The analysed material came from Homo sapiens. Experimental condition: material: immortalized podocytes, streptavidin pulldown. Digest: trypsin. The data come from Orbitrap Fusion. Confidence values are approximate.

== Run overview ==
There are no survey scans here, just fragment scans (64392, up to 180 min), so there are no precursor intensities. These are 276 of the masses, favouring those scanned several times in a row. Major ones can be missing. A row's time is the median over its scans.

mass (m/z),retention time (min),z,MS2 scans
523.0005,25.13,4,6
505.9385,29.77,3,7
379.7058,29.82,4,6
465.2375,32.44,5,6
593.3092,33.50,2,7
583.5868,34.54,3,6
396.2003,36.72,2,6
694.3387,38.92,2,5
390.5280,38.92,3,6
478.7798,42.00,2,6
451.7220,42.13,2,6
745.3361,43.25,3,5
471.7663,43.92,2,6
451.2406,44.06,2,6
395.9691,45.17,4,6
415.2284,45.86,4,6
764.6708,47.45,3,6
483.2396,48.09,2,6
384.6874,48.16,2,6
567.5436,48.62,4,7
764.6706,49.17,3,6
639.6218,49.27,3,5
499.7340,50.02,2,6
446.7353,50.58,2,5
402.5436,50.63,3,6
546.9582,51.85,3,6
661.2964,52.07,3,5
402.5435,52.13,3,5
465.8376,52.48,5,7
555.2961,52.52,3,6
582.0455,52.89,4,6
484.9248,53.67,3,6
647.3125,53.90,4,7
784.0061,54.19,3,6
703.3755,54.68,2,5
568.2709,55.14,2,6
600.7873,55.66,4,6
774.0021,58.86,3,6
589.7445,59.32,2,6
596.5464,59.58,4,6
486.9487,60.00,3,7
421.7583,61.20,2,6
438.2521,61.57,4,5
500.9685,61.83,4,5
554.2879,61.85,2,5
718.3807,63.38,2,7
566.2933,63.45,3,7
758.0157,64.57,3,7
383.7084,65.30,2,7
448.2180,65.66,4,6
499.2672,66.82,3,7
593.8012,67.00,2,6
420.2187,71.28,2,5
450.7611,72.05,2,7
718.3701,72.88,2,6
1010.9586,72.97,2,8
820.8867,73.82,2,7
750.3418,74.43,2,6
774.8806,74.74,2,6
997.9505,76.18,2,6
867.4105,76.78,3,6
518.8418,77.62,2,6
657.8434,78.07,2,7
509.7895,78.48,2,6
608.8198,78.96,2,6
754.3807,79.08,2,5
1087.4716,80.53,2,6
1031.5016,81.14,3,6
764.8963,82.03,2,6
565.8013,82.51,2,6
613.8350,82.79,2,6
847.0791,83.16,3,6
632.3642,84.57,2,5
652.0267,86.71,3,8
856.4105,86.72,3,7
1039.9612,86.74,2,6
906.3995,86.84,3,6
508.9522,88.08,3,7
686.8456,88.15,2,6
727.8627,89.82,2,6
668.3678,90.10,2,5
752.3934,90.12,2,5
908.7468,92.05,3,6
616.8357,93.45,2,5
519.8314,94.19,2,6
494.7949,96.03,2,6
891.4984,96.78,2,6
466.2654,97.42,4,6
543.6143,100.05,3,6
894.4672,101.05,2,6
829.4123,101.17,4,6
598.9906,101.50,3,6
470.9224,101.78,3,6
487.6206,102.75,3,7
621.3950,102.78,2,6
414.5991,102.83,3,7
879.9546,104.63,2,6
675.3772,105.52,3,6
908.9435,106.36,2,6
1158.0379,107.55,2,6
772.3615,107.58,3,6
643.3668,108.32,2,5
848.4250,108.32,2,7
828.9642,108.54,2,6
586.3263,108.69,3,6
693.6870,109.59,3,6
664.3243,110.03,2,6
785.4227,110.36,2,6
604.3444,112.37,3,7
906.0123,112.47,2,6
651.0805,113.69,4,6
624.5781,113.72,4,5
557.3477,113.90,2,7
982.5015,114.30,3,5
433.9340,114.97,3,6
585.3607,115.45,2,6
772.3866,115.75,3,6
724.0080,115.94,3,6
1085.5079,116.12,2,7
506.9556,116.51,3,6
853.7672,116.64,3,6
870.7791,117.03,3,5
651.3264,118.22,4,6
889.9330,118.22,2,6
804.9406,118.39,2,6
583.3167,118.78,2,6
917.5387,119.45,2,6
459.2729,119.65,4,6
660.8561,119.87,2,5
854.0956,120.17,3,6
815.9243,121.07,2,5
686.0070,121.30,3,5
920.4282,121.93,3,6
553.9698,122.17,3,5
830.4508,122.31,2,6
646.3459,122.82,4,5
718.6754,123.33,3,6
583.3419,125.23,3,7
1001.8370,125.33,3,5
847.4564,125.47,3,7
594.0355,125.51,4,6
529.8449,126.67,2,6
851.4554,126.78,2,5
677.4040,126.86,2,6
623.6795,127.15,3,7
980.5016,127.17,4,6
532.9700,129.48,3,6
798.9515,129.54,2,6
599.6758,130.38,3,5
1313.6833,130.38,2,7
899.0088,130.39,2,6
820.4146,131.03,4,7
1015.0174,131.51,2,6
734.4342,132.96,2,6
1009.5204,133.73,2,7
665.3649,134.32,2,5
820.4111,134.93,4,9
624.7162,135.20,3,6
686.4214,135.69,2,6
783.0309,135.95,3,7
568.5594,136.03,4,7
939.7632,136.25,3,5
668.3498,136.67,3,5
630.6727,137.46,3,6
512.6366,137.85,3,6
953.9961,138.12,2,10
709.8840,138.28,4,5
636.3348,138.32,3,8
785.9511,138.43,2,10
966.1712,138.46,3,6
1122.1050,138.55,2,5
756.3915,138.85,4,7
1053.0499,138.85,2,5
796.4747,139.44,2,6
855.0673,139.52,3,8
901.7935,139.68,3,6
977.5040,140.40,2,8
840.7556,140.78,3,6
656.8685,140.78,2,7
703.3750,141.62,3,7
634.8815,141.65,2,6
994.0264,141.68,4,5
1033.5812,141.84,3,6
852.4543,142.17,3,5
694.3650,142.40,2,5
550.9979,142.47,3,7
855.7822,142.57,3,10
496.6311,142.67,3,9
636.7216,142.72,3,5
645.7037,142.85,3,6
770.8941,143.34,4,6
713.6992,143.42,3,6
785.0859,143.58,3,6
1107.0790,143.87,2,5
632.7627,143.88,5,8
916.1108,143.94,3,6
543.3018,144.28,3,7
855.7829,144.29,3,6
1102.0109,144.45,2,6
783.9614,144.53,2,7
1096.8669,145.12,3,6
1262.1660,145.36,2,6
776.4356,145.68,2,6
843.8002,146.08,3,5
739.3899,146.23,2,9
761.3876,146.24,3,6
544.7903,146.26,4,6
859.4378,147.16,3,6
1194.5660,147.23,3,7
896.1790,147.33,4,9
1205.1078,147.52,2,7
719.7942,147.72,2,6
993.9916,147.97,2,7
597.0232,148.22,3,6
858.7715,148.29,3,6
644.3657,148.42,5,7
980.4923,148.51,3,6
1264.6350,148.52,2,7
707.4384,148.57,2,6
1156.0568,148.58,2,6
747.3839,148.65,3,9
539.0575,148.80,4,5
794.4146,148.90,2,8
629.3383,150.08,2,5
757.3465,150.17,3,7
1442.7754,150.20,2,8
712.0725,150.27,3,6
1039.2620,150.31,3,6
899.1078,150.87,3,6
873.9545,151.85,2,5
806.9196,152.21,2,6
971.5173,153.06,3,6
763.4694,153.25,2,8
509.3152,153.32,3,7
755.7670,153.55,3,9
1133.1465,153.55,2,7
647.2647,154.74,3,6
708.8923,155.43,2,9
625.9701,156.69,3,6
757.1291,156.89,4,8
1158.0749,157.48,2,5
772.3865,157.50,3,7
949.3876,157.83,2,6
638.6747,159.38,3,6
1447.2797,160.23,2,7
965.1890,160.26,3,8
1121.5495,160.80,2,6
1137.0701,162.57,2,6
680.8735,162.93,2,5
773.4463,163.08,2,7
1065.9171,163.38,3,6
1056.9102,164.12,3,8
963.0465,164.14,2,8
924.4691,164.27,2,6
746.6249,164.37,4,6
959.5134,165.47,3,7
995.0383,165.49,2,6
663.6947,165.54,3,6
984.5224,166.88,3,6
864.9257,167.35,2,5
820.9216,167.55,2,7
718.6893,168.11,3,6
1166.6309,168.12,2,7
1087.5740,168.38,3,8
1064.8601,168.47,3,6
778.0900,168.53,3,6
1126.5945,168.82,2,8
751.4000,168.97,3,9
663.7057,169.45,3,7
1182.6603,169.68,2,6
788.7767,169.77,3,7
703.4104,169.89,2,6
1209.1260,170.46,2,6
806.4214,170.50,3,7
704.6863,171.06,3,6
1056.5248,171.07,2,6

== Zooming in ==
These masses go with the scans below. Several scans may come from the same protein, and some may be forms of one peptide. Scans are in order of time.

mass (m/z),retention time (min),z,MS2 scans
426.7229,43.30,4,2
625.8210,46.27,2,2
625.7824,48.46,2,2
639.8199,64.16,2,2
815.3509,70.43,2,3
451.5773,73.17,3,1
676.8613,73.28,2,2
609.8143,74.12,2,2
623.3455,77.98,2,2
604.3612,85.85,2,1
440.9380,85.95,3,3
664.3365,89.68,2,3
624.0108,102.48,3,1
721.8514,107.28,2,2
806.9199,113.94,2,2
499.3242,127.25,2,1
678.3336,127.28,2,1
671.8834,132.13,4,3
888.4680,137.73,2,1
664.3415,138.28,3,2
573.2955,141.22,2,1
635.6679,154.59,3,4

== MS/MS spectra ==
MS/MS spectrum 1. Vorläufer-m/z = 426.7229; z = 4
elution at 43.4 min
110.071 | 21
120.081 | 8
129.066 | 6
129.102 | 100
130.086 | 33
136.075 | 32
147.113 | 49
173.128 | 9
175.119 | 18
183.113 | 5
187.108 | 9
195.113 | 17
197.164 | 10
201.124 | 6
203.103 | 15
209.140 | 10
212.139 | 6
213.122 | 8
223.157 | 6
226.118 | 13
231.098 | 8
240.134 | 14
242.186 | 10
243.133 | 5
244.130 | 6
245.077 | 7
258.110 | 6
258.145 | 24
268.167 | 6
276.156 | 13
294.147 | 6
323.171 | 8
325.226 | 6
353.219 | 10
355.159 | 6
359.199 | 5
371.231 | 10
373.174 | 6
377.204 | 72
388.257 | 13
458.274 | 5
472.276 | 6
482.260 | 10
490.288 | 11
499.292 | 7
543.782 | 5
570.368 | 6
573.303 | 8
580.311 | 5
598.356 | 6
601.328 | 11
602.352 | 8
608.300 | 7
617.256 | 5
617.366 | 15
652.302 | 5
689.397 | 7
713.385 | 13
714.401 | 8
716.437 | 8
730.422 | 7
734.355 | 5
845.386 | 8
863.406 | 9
Best candidate: KIEQVDKEDEITEK - very strong, 99%
Protein: Nucleolar protein 58 (NOP58, Q9Y2X3)
Annotated peaks: 147.113: y1, 276.156: y2, 377.204: y3, 490.288: y4, 734.355: y6, 863.406: y7, 242.186: b2, 371.231: b3, 499.292: b4, 598.356: b5, 713.385: b6, 129.102: y1-H2O, 130.086: y1-NH3, 258.145: y2-H2O, 359.199: y3-H2O, 472.276: y4-H2O, 601.328: y5-H2O, 845.386: y7-H2O, 353.219: b3-H2O, 482.260: b4-NH3, 355.159: internal DKE-H2O, 373.174: internal DKE

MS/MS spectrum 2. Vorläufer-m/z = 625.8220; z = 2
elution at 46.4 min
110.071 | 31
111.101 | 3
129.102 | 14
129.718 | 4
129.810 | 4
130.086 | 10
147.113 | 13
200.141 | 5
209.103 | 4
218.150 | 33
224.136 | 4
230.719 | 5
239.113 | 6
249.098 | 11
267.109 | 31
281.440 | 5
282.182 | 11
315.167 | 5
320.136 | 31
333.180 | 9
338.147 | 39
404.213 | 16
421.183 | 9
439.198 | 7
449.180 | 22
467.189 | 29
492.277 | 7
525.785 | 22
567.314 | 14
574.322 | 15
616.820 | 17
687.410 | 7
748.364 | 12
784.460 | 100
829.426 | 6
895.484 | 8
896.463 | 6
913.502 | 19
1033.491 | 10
Best candidate: EAHEPLAVADAK - very strong, 99%
Protein: Nucleolar protein 58 (NOP58, Q9Y2X3)
Annotated peaks: 147.113: y1, 218.150: y2, 333.180: y3, 404.213: y4, 574.322: y6, 687.410: y7, 784.460: y8, 913.502: y9, 525.785: y10++, 338.147: b3, 467.189: b4, 748.364: b7, 1033.491: b10, 129.102: y1-H2O, 130.086: y1-NH3, 200.141: y2-H2O, 315.167: y3-H2O, 895.484: y9-H2O, 320.136: b3-H2O, 449.180: b4-H2O, 829.426: b8-H2O, 439.198: a4, 616.820: precursor-H2O++, 209.103: internal AH, 239.113: internal HE-CO, 249.098: internal HE-H2O, 267.109: internal HE, 282.182: internal PLA, 567.314: internal PLAVAD, 110.071: imm(H)

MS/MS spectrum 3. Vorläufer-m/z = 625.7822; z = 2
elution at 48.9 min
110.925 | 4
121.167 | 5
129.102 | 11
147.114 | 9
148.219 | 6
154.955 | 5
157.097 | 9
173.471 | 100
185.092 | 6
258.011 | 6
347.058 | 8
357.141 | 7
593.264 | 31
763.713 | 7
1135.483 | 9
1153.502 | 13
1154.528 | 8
Best candidate: PSGDSTLPTC[+58.0055]SK - strong, 90%
Protein: Nucleolar protein 58 (NOP58, Q9Y2X3)
Annotated peaks: 147.114: y1, 593.264: y5, 1153.502: y11, 185.092: b2, 357.141: b4, 129.102: y1-H2O, 1135.483: y11-H2O, 157.097: a2

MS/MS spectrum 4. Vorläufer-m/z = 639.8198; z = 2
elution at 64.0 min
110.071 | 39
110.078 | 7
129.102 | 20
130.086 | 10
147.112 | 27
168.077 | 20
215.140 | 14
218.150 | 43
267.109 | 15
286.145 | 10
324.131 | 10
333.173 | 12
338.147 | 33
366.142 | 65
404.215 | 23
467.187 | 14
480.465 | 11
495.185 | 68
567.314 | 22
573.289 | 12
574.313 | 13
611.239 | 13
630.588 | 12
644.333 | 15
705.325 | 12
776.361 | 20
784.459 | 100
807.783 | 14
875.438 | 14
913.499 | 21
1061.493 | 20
Compared with scan 2, the neutral mass is about 28.00 Da heavier. Recurring here: scan 2's y1, y2, y3, y4, y6, y8 and y9. Shifted by that mass: that scan's b3 to 366.142, b4 to 495.185, b7 to 776.361, b10 to 1061.493.
Best candidate: [+27.9949]-EAHEPLAVADAK - strong, 85%; or another sequence or form - very weak, 15%
Protein: Nucleolar protein 58 (NOP58, Q9Y2X3)
Annotated peaks: 147.112: y1, 218.150: y2, 333.173: y3, 404.215: y4, 574.313: y6, 784.459: y8, 913.499: y9, 366.142: b3, 495.185: b4, 705.325: b6, 776.361: b7, 875.438: b8, 1061.493: b10, 129.102: y1-H2O, 130.086: y1-NH3, 338.147: a3, 467.187: a4, 267.109: internal HE, 567.314: internal PLAVAD, 110.071: imm(H)

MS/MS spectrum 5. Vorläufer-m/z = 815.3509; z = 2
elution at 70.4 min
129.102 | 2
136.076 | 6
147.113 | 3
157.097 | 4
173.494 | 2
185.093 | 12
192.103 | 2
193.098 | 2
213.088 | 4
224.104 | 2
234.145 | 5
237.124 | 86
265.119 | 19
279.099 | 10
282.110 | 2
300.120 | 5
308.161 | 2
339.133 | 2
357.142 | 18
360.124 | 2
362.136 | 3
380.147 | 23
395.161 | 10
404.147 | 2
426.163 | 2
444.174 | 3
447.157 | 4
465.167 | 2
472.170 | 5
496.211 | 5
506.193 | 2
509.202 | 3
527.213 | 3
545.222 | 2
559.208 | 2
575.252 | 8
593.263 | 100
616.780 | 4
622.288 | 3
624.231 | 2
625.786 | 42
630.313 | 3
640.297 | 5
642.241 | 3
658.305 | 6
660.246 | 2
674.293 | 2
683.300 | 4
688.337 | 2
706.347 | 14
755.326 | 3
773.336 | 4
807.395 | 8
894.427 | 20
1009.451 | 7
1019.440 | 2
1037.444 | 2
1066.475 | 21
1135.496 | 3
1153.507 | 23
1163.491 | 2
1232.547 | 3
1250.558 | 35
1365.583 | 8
Relative to scan 3, this peptide measures about 379.14 Da heavier. The peaks in common include scan 3's y1, y5 and y11.
Best candidate: TYDPSGDSTLPTC[+58.0055]SK - very strong, 99%
Protein: Nucleolar protein 58 (NOP58, Q9Y2X3)
Annotated peaks: 147.113: y1, 234.145: y2, 395.161: y3, 496.211: y4, 593.263: y5, 706.347: y6, 807.395: y7, 894.427: y8, 1009.451: y9, 1066.475: y10, 1153.507: y11, 1250.558: y12, 625.786: y12++, 1365.583: y13, 683.300: y13++, 265.119: b2, 380.147: b3, 1037.444: b10, 129.102: y1-H2O, 575.252: y5-H2O, 688.337: y6-H2O, 1135.496: y11-H2O, 1232.547: y12-H2O, 616.780: y12-H2O++, 674.293: y13-H2O++, 362.136: b3-H2O, 1019.440: b10-H2O, 237.124: a2, 157.097: internal PS-CO, 185.093: internal PS, 213.088: internal DP, 279.099: internal YD, 282.110: internal DPS-H2O, 300.120: internal DPS, 357.142: internal DPSG, 360.124: internal PTC[+58.0055], 444.174: internal PSGDS, 447.157: internal PTC[+58.0055]S, 545.222: internal PSGDST, 136.076: imm(Y)

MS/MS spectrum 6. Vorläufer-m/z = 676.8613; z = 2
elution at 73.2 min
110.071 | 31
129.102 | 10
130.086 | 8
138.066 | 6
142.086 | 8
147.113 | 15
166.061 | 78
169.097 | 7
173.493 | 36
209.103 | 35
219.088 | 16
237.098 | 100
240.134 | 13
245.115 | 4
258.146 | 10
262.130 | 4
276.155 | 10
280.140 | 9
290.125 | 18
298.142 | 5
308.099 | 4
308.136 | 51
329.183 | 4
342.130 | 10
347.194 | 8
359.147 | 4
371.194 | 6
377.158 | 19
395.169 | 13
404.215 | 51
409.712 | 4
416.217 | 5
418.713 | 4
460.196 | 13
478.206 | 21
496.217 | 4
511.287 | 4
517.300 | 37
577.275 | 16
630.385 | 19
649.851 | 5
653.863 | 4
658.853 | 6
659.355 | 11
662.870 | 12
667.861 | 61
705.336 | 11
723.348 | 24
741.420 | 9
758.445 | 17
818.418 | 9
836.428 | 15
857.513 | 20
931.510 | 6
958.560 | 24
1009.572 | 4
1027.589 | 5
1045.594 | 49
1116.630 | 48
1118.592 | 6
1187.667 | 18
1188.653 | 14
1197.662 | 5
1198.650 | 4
Best candidate: [+27.9949]-HAASTVQILGAEK - strong, 90%
Protein: Nucleolar protein 58 (NOP58, Q9Y2X3)
Annotated peaks: 147.113: y1, 276.155: y2, 347.194: y3, 404.215: y4, 517.300: y5, 630.385: y6, 758.445: y7, 857.513: y8, 958.560: y9, 1045.594: y10, 1116.630: y11, 1187.667: y12, 166.061: b1, 237.098: b2, 308.136: b3, 395.169: b4, 496.217: b5, 298.142: b6++, 723.348: b7, 836.428: b8, 418.713: b8++, 129.102: y1-H2O, 130.086: y1-NH3, 258.146: y2-H2O, 329.183: y3-H2O, 741.420: y7-NH3, 1027.589: y10-H2O, 219.088: b2-H2O, 290.125: b3-H2O, 377.158: b4-H2O, 478.206: b5-H2O, 577.275: b6-H2O, 705.336: b7-H2O, 818.418: b8-H2O, 409.712: b8-H2O++, 931.510: b9-H2O, 138.066: a1, 209.103: a2, 280.140: a3, 667.861: precursor-H2O++, 371.194: internal LGAE, 416.217: internal STVQ, 110.071: imm(H)

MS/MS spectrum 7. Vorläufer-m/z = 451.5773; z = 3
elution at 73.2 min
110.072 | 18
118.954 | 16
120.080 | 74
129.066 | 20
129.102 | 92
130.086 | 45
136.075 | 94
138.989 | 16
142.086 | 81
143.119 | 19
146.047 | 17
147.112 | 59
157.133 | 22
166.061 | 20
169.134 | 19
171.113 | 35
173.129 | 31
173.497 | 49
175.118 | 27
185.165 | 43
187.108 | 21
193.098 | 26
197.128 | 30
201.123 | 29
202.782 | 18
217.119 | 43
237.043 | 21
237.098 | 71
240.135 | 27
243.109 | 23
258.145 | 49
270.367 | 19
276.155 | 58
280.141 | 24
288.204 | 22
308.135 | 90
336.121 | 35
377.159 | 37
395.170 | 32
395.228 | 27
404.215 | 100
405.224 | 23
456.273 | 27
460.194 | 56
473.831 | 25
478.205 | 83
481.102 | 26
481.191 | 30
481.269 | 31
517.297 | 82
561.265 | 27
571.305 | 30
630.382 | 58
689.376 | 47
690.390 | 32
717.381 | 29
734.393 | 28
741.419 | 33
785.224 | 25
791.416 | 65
The same neutral mass as scan 6, at another charge and at about the same time. Shared peaks include that scan's b2, b3, b4, y1, y2, y4, y5 and y6.
Best candidate: [+27.9949]-HAASTVQILGAEK - strong, 90%
Protein: Nucleolar protein 58 (NOP58, Q9Y2X3)
Annotated peaks: 147.112: y1, 276.155: y2, 404.215: y4, 517.297: y5, 630.382: y6, 166.061: b1, 237.098: b2, 308.135: b3, 395.170: b4, 129.102: y1-H2O, 130.086: y1-NH3, 258.145: y2-H2O, 741.419: y7-NH3, 377.159: b4-H2O, 478.205: b5-H2O, 280.141: a3, 110.072: imm(H)

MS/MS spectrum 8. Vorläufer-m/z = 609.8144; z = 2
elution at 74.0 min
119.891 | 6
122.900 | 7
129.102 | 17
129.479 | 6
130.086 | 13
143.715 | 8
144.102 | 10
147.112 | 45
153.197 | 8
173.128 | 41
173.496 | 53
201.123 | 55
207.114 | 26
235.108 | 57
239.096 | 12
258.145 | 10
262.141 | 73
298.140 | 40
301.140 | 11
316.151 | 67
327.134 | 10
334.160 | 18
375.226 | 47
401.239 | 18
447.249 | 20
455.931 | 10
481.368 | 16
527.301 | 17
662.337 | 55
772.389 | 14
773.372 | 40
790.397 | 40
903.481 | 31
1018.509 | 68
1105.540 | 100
Best candidate: LSDLQK[+58.0055]EAEK - moderate, 70%; or another sequence or form - very weak, 30%
Protein: Spectrin beta chain, non-erythrocytic 1 (SPTBN1, Q01082), if the peptide is right
Annotated peaks: 147.112: y1, 662.337: y5, 790.397: y6, 903.481: y7, 1018.509: y8, 1105.540: y9, 201.123: b2, 316.151: b3, 129.102: y1-H2O, 130.086: y1-NH3, 258.145: y2-H2O, 772.389: y6-H2O, 773.372: y6-NH3, 298.140: b3-H2O, 173.128: a2

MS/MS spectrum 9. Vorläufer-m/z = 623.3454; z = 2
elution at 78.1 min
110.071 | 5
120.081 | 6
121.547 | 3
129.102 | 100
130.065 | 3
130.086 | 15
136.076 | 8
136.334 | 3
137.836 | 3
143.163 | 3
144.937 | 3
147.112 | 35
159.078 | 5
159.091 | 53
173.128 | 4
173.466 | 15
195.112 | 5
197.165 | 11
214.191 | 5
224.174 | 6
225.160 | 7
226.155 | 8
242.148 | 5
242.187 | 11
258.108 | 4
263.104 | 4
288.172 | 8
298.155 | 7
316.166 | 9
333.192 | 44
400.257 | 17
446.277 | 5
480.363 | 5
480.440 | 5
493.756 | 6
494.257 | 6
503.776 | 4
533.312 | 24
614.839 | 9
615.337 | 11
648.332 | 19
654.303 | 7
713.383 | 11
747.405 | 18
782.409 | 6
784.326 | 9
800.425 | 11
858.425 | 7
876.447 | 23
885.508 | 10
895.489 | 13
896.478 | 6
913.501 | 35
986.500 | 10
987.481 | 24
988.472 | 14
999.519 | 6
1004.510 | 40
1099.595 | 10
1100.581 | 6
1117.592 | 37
Best candidate: KLQEVDSLWK - very strong, 99%
Protein: Nucleolar protein 58 (NOP58, Q9Y2X3)
Annotated peaks: 147.112: y1, 333.192: y2, 446.277: y3, 533.312: y4, 648.332: y5, 747.405: y6, 876.447: y7, 1004.510: y8, 1117.592: y9, 242.187: b2, 713.383: b6, 800.425: b7, 913.501: b8, 129.102: y1-H2O, 130.086: y1-NH3, 316.166: y2-NH3, 986.500: y8-H2O, 987.481: y8-NH3, 493.756: y8-H2O++, 224.174: b2-H2O, 225.160: b2-NH3, 782.409: b7-H2O, 895.489: b8-H2O, 896.478: b8-NH3, 214.191: a2, 885.508: a8, 614.839: precursor-NH3++, 242.148: internal LQ, 258.108: internal QE, 159.091: imm(W), 494.257: y8-H2O++ iso1, 615.337: precursor-NH3++ iso1

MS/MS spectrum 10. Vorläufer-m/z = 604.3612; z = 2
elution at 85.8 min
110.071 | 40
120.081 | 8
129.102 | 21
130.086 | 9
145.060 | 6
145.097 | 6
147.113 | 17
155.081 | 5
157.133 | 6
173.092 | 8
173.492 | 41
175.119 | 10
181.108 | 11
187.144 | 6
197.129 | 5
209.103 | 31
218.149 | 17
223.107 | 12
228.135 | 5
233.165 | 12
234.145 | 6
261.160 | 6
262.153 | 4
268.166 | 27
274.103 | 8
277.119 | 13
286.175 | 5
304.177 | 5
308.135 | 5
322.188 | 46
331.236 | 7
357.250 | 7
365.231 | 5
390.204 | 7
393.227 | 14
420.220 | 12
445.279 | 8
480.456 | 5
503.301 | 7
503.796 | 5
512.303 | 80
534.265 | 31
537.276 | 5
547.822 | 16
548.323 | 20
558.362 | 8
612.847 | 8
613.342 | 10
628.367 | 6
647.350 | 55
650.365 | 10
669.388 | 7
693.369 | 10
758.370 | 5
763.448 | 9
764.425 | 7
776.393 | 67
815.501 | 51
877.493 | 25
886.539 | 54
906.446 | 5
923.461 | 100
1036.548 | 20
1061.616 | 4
Best candidate: IAHAGSLLNLAK - very strong, 99%
Protein: Nucleolar protein 58 (NOP58, Q9Y2X3)
Annotated peaks: 147.113: y1, 218.149: y2, 331.236: y3, 445.279: y4, 558.362: y5, 815.501: y8, 886.539: y9, 512.303: y10++, 547.822: y11++, 322.188: b3, 393.227: b4, 537.276: b6, 650.365: b7, 763.448: b8, 877.493: b9, 1061.616: b11, 129.102: y1-H2O, 130.086: y1-NH3, 503.301: y10-H2O++, 304.177: b3-H2O, 157.133: a2, 365.231: a4, 145.060: internal GS, 181.108: internal AH-CO, 209.103: internal AH, 228.135: internal LN, 110.071: imm(H), 548.323: y11++ iso1

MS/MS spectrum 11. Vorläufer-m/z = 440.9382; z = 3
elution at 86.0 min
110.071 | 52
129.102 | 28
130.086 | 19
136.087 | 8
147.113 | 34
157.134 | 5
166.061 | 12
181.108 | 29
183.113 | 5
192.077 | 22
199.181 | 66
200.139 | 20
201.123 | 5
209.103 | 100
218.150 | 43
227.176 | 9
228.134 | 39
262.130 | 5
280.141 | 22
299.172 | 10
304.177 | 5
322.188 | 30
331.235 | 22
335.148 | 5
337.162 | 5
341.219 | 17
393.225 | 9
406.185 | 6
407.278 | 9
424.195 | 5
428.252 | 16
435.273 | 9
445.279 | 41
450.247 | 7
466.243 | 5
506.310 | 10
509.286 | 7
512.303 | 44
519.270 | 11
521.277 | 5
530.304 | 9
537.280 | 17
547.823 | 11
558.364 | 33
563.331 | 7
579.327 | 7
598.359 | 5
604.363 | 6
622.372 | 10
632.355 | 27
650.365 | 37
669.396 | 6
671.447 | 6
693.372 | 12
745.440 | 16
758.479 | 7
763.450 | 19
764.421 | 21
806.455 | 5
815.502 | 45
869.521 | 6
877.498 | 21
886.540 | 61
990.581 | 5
Compared with scan 10, the neutral mass is about 113.08 Da heavier. Recurring here: scan 10's y2, y3, y4, y5, y8, y9, y10++ and y11++. Moved by the same mass: scan 10's b3 to 435.273 (b4 here), b4 to 506.310 (b5 here), b6 to 650.365 (b7 here), b7 to 763.450 (b8 here), b9 to 990.581 (b10 here).
Best candidate: LIAHAGSLLNLAK - very strong, 99%
Protein: Nucleolar protein 58 (NOP58, Q9Y2X3)
Annotated peaks: 147.113: y1, 218.150: y2, 331.235: y3, 445.279: y4, 558.364: y5, 671.447: y6, 758.479: y7, 815.502: y8, 886.540: y9, 512.303: y10++, 547.823: y11++, 604.363: y12++, 227.176: b2, 435.273: b4, 506.310: b5, 563.331: b6, 650.365: b7, 763.450: b8, 990.581: b10, 129.102: y1-H2O, 130.086: y1-NH3, 200.139: y2-H2O, 201.123: y2-NH3, 428.252: y4-NH3, 869.521: y9-NH3, 632.355: b7-H2O, 745.440: b8-H2O, 199.181: a2, 407.278: a4, 622.372: a7, 181.108: internal AH-CO, 209.103: internal AH, 228.134: internal LN, 280.141: internal AHA, 299.172: internal NLA, 322.188: internal IAH, 337.162: internal AHAG, 341.219: internal LLN, 393.225: internal IAHA, 110.071: imm(H)

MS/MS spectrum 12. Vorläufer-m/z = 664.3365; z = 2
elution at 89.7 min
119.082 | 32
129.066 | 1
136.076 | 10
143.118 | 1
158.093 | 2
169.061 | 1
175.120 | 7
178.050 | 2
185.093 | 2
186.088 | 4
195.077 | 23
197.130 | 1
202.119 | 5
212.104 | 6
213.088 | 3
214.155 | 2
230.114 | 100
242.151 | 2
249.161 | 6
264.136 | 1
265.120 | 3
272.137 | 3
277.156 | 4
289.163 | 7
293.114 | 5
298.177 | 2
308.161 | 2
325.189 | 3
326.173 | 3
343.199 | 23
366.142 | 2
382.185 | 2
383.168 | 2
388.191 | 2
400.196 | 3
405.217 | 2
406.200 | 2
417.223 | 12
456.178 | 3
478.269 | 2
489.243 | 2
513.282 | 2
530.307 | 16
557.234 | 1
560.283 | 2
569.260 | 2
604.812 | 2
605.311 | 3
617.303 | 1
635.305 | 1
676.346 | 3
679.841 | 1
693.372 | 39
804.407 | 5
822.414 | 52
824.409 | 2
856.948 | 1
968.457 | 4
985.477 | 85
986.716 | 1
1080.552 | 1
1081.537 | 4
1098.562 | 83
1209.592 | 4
Best candidate: TQLYEYLQNR - very strong, 99%
Protein: Nucleolar protein 58 (NOP58, Q9Y2X3)
Annotated peaks: 175.120: y1, 289.163: y2, 417.223: y3, 530.307: y4, 693.372: y5, 822.414: y6, 985.477: y7, 1098.562: y8, 230.114: b2, 343.199: b3, 635.305: b5, 158.093: y1-NH3, 272.137: y2-NH3, 400.196: y3-NH3, 513.282: y4-NH3, 676.346: y5-NH3, 804.407: y6-H2O, 968.457: y7-NH3, 1080.552: y8-H2O, 1081.537: y8-NH3, 1209.592: y9-NH3, 604.812: y9-H2O++, 212.104: b2-H2O, 213.088: b2-NH3, 325.189: b3-H2O, 326.173: b3-NH3, 202.119: a2, 214.155: internal QL-CO, 242.151: internal QL, 249.161: internal LY-CO, 265.120: internal YE-CO, 277.156: internal LY, 293.114: internal YE, 388.191: internal LYE-H2O, 405.217: internal QLY, 406.200: internal LYE, 456.178: internal YEY, 569.260: internal LYEY, 136.076: imm(Y)

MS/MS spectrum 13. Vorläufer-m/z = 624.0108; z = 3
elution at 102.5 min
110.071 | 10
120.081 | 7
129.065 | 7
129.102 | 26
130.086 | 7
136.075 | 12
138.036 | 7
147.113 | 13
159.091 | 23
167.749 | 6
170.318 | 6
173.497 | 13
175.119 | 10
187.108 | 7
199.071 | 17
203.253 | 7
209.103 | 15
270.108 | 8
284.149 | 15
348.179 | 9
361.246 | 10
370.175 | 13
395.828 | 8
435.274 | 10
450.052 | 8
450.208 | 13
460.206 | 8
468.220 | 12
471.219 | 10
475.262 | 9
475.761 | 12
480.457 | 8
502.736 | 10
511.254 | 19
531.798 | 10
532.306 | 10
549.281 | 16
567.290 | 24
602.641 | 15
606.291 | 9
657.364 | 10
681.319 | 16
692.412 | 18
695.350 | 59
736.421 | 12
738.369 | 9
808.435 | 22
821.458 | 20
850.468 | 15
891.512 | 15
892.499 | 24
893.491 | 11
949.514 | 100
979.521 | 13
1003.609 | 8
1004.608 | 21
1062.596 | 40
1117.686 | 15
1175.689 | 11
Best candidate: HAASTVQILGAEK[+58.0055]ALFR - moderate, 75%; or another sequence or form - very weak, 25%
Protein: Nucleolar protein 58 (NOP58, Q9Y2X3), if the peptide is right
Annotated peaks: 175.119: y1, 435.274: y3, 692.412: y5, 821.458: y6, 892.499: y7, 949.514: y8, 475.262: y8++, 1062.596: y9, 531.798: y9++, 1175.689: y10, 209.103: b2, 468.220: b5, 567.290: b6, 284.149: b6++, 695.350: b7, 348.179: b7++, 808.435: b8, 450.208: b5-H2O, 549.281: b6-H2O, 129.065: internal GA, 110.071: imm(H), 120.081: imm(F)

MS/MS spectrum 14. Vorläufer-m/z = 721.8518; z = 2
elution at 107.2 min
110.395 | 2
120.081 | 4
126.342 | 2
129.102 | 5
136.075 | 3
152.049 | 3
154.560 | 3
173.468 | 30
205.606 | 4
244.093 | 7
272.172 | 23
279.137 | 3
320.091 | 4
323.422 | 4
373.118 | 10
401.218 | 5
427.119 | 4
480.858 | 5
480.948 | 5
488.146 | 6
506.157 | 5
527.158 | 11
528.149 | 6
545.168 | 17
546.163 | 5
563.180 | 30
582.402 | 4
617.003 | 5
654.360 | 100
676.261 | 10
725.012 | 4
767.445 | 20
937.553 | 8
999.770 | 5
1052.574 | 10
Best candidate: [+27.9949]-SQM[+15.9949]DGLIPGVEPR - moderate, 65%; or S[+27.9949]QM[+15.9949]DGLIPGVEPR - very weak, 20%; or another sequence or form - very weak, 15%
Protein: Nucleolar protein 58 (NOP58, Q9Y2X3)
Annotated peaks for the leading candidate: 272.172: y2, 401.218: y3, 654.360: y6, 767.445: y7, 937.553: y9, 1052.574: y10, 244.093: b2, 506.157: b4, 563.180: b5, 676.261: b6, 373.118: b3-H2O, 488.146: b4-H2O, 545.168: b5-H2O, 320.091: internal M[+15.9949]DG

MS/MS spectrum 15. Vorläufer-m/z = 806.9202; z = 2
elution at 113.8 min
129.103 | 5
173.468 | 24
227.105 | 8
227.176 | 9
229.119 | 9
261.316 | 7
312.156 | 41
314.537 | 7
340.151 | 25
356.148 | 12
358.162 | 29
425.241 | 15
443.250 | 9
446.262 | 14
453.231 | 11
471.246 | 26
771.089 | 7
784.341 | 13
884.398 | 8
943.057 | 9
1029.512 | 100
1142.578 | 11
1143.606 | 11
Best candidate: [+27.9949]-LSELLPEEVEAEVK - very weak, 30%; or LS[+27.9949]ELLPEEVEAEVK - very weak, 10%; or another sequence or form - weak, 60%
Protein: Nucleolar protein 58 (NOP58, Q9Y2X3), if the peptide is right
Annotated peaks for the leading candidate: 446.262: y4, 1029.512: y9, 229.119: b2, 358.162: b3, 471.246: b4, 129.103: y1-H2O, 340.151: b3-H2O, 453.231: b4-H2O, 443.250: a4, 227.105: internal PE, 227.176: internal LL, 356.148: internal PEE

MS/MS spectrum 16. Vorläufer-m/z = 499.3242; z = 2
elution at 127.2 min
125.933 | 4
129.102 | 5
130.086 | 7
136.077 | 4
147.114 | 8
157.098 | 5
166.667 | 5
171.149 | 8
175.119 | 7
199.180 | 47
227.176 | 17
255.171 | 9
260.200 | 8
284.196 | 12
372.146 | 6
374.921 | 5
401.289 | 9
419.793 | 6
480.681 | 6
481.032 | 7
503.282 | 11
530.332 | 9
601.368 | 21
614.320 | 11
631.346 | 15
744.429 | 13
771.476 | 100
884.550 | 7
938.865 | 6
Best candidate: LLGLAELLR - very strong, 99%
Protein: NBAS subunit of NRZ tethering complex (NBAS, A2RRP1)
Annotated peaks: 175.119: y1, 401.289: y3, 530.332: y4, 601.368: y5, 771.476: y7, 884.550: y8, 227.176: b2, 284.196: b3, 199.180: a2

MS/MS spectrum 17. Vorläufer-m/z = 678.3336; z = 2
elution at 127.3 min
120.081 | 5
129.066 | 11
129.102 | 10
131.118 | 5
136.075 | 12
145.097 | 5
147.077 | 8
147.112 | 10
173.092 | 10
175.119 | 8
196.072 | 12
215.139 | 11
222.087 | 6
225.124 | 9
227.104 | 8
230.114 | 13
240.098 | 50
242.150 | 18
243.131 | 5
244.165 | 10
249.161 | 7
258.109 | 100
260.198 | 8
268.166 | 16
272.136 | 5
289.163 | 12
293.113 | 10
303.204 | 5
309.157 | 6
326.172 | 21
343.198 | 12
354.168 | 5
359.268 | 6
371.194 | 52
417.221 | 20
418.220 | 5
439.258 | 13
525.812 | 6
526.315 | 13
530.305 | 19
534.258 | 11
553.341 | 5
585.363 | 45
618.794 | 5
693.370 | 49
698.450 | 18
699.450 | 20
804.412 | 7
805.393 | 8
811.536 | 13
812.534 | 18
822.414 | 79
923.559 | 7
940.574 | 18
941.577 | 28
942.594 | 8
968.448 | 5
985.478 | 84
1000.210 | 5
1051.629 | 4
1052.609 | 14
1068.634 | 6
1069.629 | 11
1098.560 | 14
Compared with scan 12, this peptide measures about 27.99 Da heavier. The peaks in common include that scan's y1, y2, y3, y4, y5, y6, y7 and y8. Moved by the same mass: scan 12's b2 to 258.109, b3 to 371.194.
Best candidate: [+27.9949]-TQLYEYLQNR - strong, 90%
Protein: Nucleolar protein 58 (NOP58, Q9Y2X3)
Annotated peaks: 175.119: y1, 289.163: y2, 417.221: y3, 530.305: y4, 693.370: y5, 822.414: y6, 985.478: y7, 1098.560: y8, 258.109: b2, 371.194: b3, 534.258: b4, 272.136: y2-NH3, 805.393: y6-NH3, 968.448: y7-NH3, 240.098: b2-H2O, 354.168: b3-NH3, 230.114: a2, 343.198: a3, 242.150: internal QL, 293.113: internal YE, 136.075: imm(Y)

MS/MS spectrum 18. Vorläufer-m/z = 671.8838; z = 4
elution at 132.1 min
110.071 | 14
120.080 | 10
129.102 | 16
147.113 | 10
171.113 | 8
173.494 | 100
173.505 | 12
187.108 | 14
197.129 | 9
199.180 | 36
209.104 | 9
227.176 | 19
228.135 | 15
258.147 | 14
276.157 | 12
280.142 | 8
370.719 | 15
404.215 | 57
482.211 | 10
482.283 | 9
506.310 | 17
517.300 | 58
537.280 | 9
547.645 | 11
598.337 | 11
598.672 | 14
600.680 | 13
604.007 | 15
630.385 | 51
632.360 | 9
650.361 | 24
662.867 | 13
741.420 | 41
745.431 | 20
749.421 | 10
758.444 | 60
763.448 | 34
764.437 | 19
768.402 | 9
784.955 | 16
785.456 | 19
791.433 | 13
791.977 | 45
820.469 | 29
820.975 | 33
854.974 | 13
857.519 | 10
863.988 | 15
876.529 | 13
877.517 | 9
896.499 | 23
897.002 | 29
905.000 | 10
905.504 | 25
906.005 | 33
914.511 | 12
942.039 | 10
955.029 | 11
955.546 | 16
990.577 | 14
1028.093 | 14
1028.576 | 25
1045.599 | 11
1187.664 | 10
Relative to scan 11, the neutral mass is about 1363.71 Da heavier. Shared peaks include that scan's b2, b5, b7, b8, b10 and y1.
Best candidate: LIAHAGSLLNLAK[+58.0055]HAASTVQILGAEK - moderate, 75%; or another sequence or form - very weak, 25%
Protein: Nucleolar protein 58 (NOP58, Q9Y2X3), if the peptide is right
Annotated peaks: 147.113: y1, 276.157: y2, 404.215: y4, 517.300: y5, 630.385: y6, 758.444: y7, 857.519: y8, 1045.599: y10, 1187.664: y12, 662.867: y13++, 791.433: y15++, 905.000: y17++, 227.176: b2, 506.310: b5, 650.361: b7, 763.448: b8, 876.529: b9, 990.577: b10, 784.955: b15++, 820.469: b16++, 863.988: b17++, 914.511: b18++, 129.102: y1-H2O, 258.147: y2-H2O, 741.420: y7-NH3, 370.719: y7-H2O++, 1028.576: y10-NH3, 632.360: b7-H2O, 745.431: b8-H2O, 854.974: b17-H2O++, 905.504: b18-H2O++, 906.005: b18-NH3++, 955.029: b19-H2O++, 199.180: a2, 171.113: internal LG, 209.104: internal AH, 228.135: internal LN, 280.142: internal AHA, 110.071: imm(H), 785.456: b15++ iso1, 820.975: b16++ iso1

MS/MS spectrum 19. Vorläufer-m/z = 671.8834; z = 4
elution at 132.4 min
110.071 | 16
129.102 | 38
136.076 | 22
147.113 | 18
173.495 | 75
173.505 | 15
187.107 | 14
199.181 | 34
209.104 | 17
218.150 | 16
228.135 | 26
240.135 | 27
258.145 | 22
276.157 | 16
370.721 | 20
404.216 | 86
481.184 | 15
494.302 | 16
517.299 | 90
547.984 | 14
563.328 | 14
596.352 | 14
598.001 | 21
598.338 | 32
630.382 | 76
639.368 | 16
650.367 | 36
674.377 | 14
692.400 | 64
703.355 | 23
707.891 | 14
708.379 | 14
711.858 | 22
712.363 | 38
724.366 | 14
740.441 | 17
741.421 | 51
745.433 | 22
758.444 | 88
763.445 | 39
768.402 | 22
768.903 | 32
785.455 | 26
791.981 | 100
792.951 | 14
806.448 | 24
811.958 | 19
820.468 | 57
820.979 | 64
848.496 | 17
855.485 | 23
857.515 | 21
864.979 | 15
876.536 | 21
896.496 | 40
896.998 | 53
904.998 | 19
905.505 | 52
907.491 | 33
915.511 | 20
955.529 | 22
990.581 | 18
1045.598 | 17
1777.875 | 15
Relative to scan 11, this peptide measures about 1363.71 Da heavier. The peaks in common include that scan's b6, b7, b8, b10 and y1.
Best candidate: LIAHAGSLLNLAK[+58.0055]HAASTVQILGAEK - moderate, 65%; or another sequence or form - very weak, 35%
Protein: Nucleolar protein 58 (NOP58, Q9Y2X3), if the peptide is right
Annotated peaks: 147.113: y1, 276.157: y2, 404.216: y4, 517.299: y5, 630.382: y6, 758.444: y7, 857.515: y8, 1045.598: y10, 904.998: y17++, 563.328: b6, 650.367: b7, 763.445: b8, 876.536: b9, 990.581: b10, 820.468: b16++, 129.102: y1-H2O, 258.145: y2-H2O, 740.441: y7-H2O, 741.421: y7-NH3, 370.721: y7-H2O++, 896.496: y17-NH3++, 745.433: b8-H2O, 811.958: b16-NH3++, 855.485: b17-NH3++, 905.505: b18-H2O++, 955.529: b19-NH3++, 199.181: a2, 209.104: internal AH, 228.135: internal LN, 110.071: imm(H), 896.998: y17-NH3++ iso1

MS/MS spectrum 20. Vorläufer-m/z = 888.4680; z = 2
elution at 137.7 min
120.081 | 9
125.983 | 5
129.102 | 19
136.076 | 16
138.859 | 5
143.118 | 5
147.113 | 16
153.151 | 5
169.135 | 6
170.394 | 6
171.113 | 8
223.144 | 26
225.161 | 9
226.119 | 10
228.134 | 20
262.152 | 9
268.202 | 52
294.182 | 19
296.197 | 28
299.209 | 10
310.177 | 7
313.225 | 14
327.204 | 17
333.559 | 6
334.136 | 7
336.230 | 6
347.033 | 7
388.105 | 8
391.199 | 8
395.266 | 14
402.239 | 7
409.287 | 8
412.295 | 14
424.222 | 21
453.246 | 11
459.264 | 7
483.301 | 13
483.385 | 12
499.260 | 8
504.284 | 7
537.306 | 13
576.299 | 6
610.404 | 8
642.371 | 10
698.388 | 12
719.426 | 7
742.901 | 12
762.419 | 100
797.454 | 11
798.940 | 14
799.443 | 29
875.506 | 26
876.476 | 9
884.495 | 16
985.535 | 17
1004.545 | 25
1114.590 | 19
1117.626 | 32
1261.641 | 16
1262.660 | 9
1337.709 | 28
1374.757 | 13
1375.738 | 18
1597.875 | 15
Best candidate: [+42.0106]-M[+15.9949]LVLFETSVGYAIFK - very strong, 99%
Protein: Nucleolar protein 58 (NOP58, Q9Y2X3)
Annotated peaks: 147.113: y1, 294.182: y2, 698.388: y6, 797.454: y7, 884.495: y8, 985.535: y9, 1114.590: y10, 1261.641: y11, 1374.757: y12, 129.102: y1-H2O, 120.081: imm(F), 136.076: imm(Y)
Likely co-fragmented peptide: VGLGLGYLELPQINYK/2 at m/z 889.00, with 310.177: y2, 327.204: b4, 424.222: y3, 537.306: y4, 762.419: y6, 875.506: y7, 1004.545: y8, 1117.626: y9, 1337.709: y11

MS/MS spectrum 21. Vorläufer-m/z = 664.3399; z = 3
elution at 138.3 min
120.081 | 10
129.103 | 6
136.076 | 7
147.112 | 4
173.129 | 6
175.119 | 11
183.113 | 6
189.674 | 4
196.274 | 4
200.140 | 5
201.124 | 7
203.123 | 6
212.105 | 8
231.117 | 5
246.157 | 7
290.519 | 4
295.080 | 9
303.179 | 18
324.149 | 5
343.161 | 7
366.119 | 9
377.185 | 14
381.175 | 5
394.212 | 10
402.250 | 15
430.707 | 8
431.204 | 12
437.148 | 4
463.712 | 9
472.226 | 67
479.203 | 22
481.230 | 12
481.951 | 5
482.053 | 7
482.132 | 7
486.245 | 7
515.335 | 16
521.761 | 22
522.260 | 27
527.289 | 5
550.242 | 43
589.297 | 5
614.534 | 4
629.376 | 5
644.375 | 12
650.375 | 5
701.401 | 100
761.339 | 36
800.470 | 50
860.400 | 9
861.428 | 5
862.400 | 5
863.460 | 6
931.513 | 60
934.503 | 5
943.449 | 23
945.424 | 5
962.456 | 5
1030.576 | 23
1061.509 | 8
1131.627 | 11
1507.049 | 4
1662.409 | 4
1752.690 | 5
Best candidate: M[+15.9949]M[+15.9949]AIAPNVTVMVGELVGAR - very strong, 99%
Protein: Nucleolar protein 58 (NOP58, Q9Y2X3)
Annotated peaks: 175.119: y1, 246.157: y2, 303.179: y3, 402.250: y4, 515.335: y5, 644.375: y6, 701.401: y7, 800.470: y8, 931.513: y9, 1030.576: y10, 1131.627: y11, 295.080: b2, 366.119: b3, 479.203: b4, 550.242: b5, 761.339: b7, 860.400: b8, 486.245: b5-CH4SO, 943.449: b9-H2O, 173.129: internal VT-CO, 183.113: internal VT-H2O, 201.124: internal VT, 203.123: internal VM-CO, 212.105: internal PN, 231.117: internal VM

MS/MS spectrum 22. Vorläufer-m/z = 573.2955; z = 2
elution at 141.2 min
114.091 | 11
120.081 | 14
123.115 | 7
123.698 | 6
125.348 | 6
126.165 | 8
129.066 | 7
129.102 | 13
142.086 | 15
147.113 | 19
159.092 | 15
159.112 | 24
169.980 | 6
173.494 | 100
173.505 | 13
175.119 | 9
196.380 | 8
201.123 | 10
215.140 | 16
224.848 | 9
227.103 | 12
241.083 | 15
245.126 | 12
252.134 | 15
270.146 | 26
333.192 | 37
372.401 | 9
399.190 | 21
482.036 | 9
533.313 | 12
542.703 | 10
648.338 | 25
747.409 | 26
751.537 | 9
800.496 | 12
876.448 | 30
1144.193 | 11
Against scan 9, this peptide measures about 100.10 Da lighter. The peaks in common include scan 9's y1, y2, y4, y5, y6 and y7. Shifted by that mass: scan 9's b2 to 142.086 (b1 here).
Best candidate: [+27.9949]-LQEVDSLWK - strong, 90%
Protein: Nucleolar protein 58 (NOP58, Q9Y2X3)
Annotated peaks: 147.113: y1, 333.192: y2, 533.313: y4, 648.338: y5, 747.409: y6, 876.448: y7, 142.086: b1, 270.146: b2, 399.190: b3, 129.102: y1-H2O, 252.134: b2-H2O, 114.091: a1, 201.123: internal SL, 159.092: imm(W)

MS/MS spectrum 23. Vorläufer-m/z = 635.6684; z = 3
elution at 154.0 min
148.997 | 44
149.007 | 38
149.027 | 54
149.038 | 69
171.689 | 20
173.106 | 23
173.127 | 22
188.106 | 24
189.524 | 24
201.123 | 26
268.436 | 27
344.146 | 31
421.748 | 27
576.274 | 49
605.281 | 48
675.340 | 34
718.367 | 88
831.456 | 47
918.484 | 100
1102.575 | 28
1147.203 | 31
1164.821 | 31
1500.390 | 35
Best candidate: VDTM[+15.9949]IVQAISLLDDLDK - strong, 90%
Protein: Nucleolar protein 58 (NOP58, Q9Y2X3)
Annotated peaks: 605.281: y5, 718.367: y6, 831.456: y7, 918.484: y8, 576.274: b5, 675.340: b6, 344.146: internal LDD

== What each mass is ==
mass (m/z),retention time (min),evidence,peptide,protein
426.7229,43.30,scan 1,KIEQVDKEDEITEK,NOP58
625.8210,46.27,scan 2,EAHEPLAVADAK,NOP58
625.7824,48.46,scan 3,PSGDSTLPTC[+58.0055]SK,NOP58
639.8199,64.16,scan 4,[+27.9949]-EAHEPLAVADAK,NOP58
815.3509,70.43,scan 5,TYDPSGDSTLPTC[+58.0055]SK,NOP58
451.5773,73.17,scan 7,[+27.9949]-HAASTVQILGAEK,NOP58
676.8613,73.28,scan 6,[+27.9949]-HAASTVQILGAEK,NOP58
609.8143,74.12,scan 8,LSDLQK[+58.0055]EAEK (uncertain),"SPTBN1, if the peptide is right"
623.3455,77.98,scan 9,KLQEVDSLWK,NOP58
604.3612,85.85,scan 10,IAHAGSLLNLAK,NOP58
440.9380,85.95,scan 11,LIAHAGSLLNLAK,NOP58
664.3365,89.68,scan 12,TQLYEYLQNR,NOP58
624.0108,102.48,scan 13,HAASTVQILGAEK[+58.0055]ALFR (uncertain),"NOP58, if the peptide is right"
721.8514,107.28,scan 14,[+27.9949]-SQM[+15.9949]DGLIPGVEPR (site uncertain),NOP58
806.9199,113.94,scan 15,[+27.9949]-LSELLPEEVEAEVK (only a guess),"NOP58, if the peptide is right"
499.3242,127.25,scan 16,LLGLAELLR,NBAS
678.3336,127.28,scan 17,[+27.9949]-TQLYEYLQNR,NOP58
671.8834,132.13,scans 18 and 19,LIAHAGSLLNLAK[+58.0055]HAASTVQILGAEK (uncertain),"NOP58, if the peptide is right"
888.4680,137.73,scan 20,[+42.0106]-M[+15.9949]LVLFETSVGYAIFK,NOP58
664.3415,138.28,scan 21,M[+15.9949]M[+15.9949]AIAPNVTVMVGELVGAR,NOP58
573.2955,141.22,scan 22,[+27.9949]-LQEVDSLWK,NOP58
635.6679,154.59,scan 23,VDTM[+15.9949]IVQAISLLDDLDK,NOP58

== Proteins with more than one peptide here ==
- Scans 1, 2, 3, 4, 5, 6, 7, 9, 10, 11, 12, 14, 17, 20, 21, 22 and 23: 14 peptides of Nucleolar protein 58 (NOP58, Q9Y2X3). These scans cover residues 1-15, 21-30, 82-93, 121-133, 158-174, 269-323, 427-441 and 444-457 of its 529 residues. Scans 13, 15, 18 and 19 may belong here too.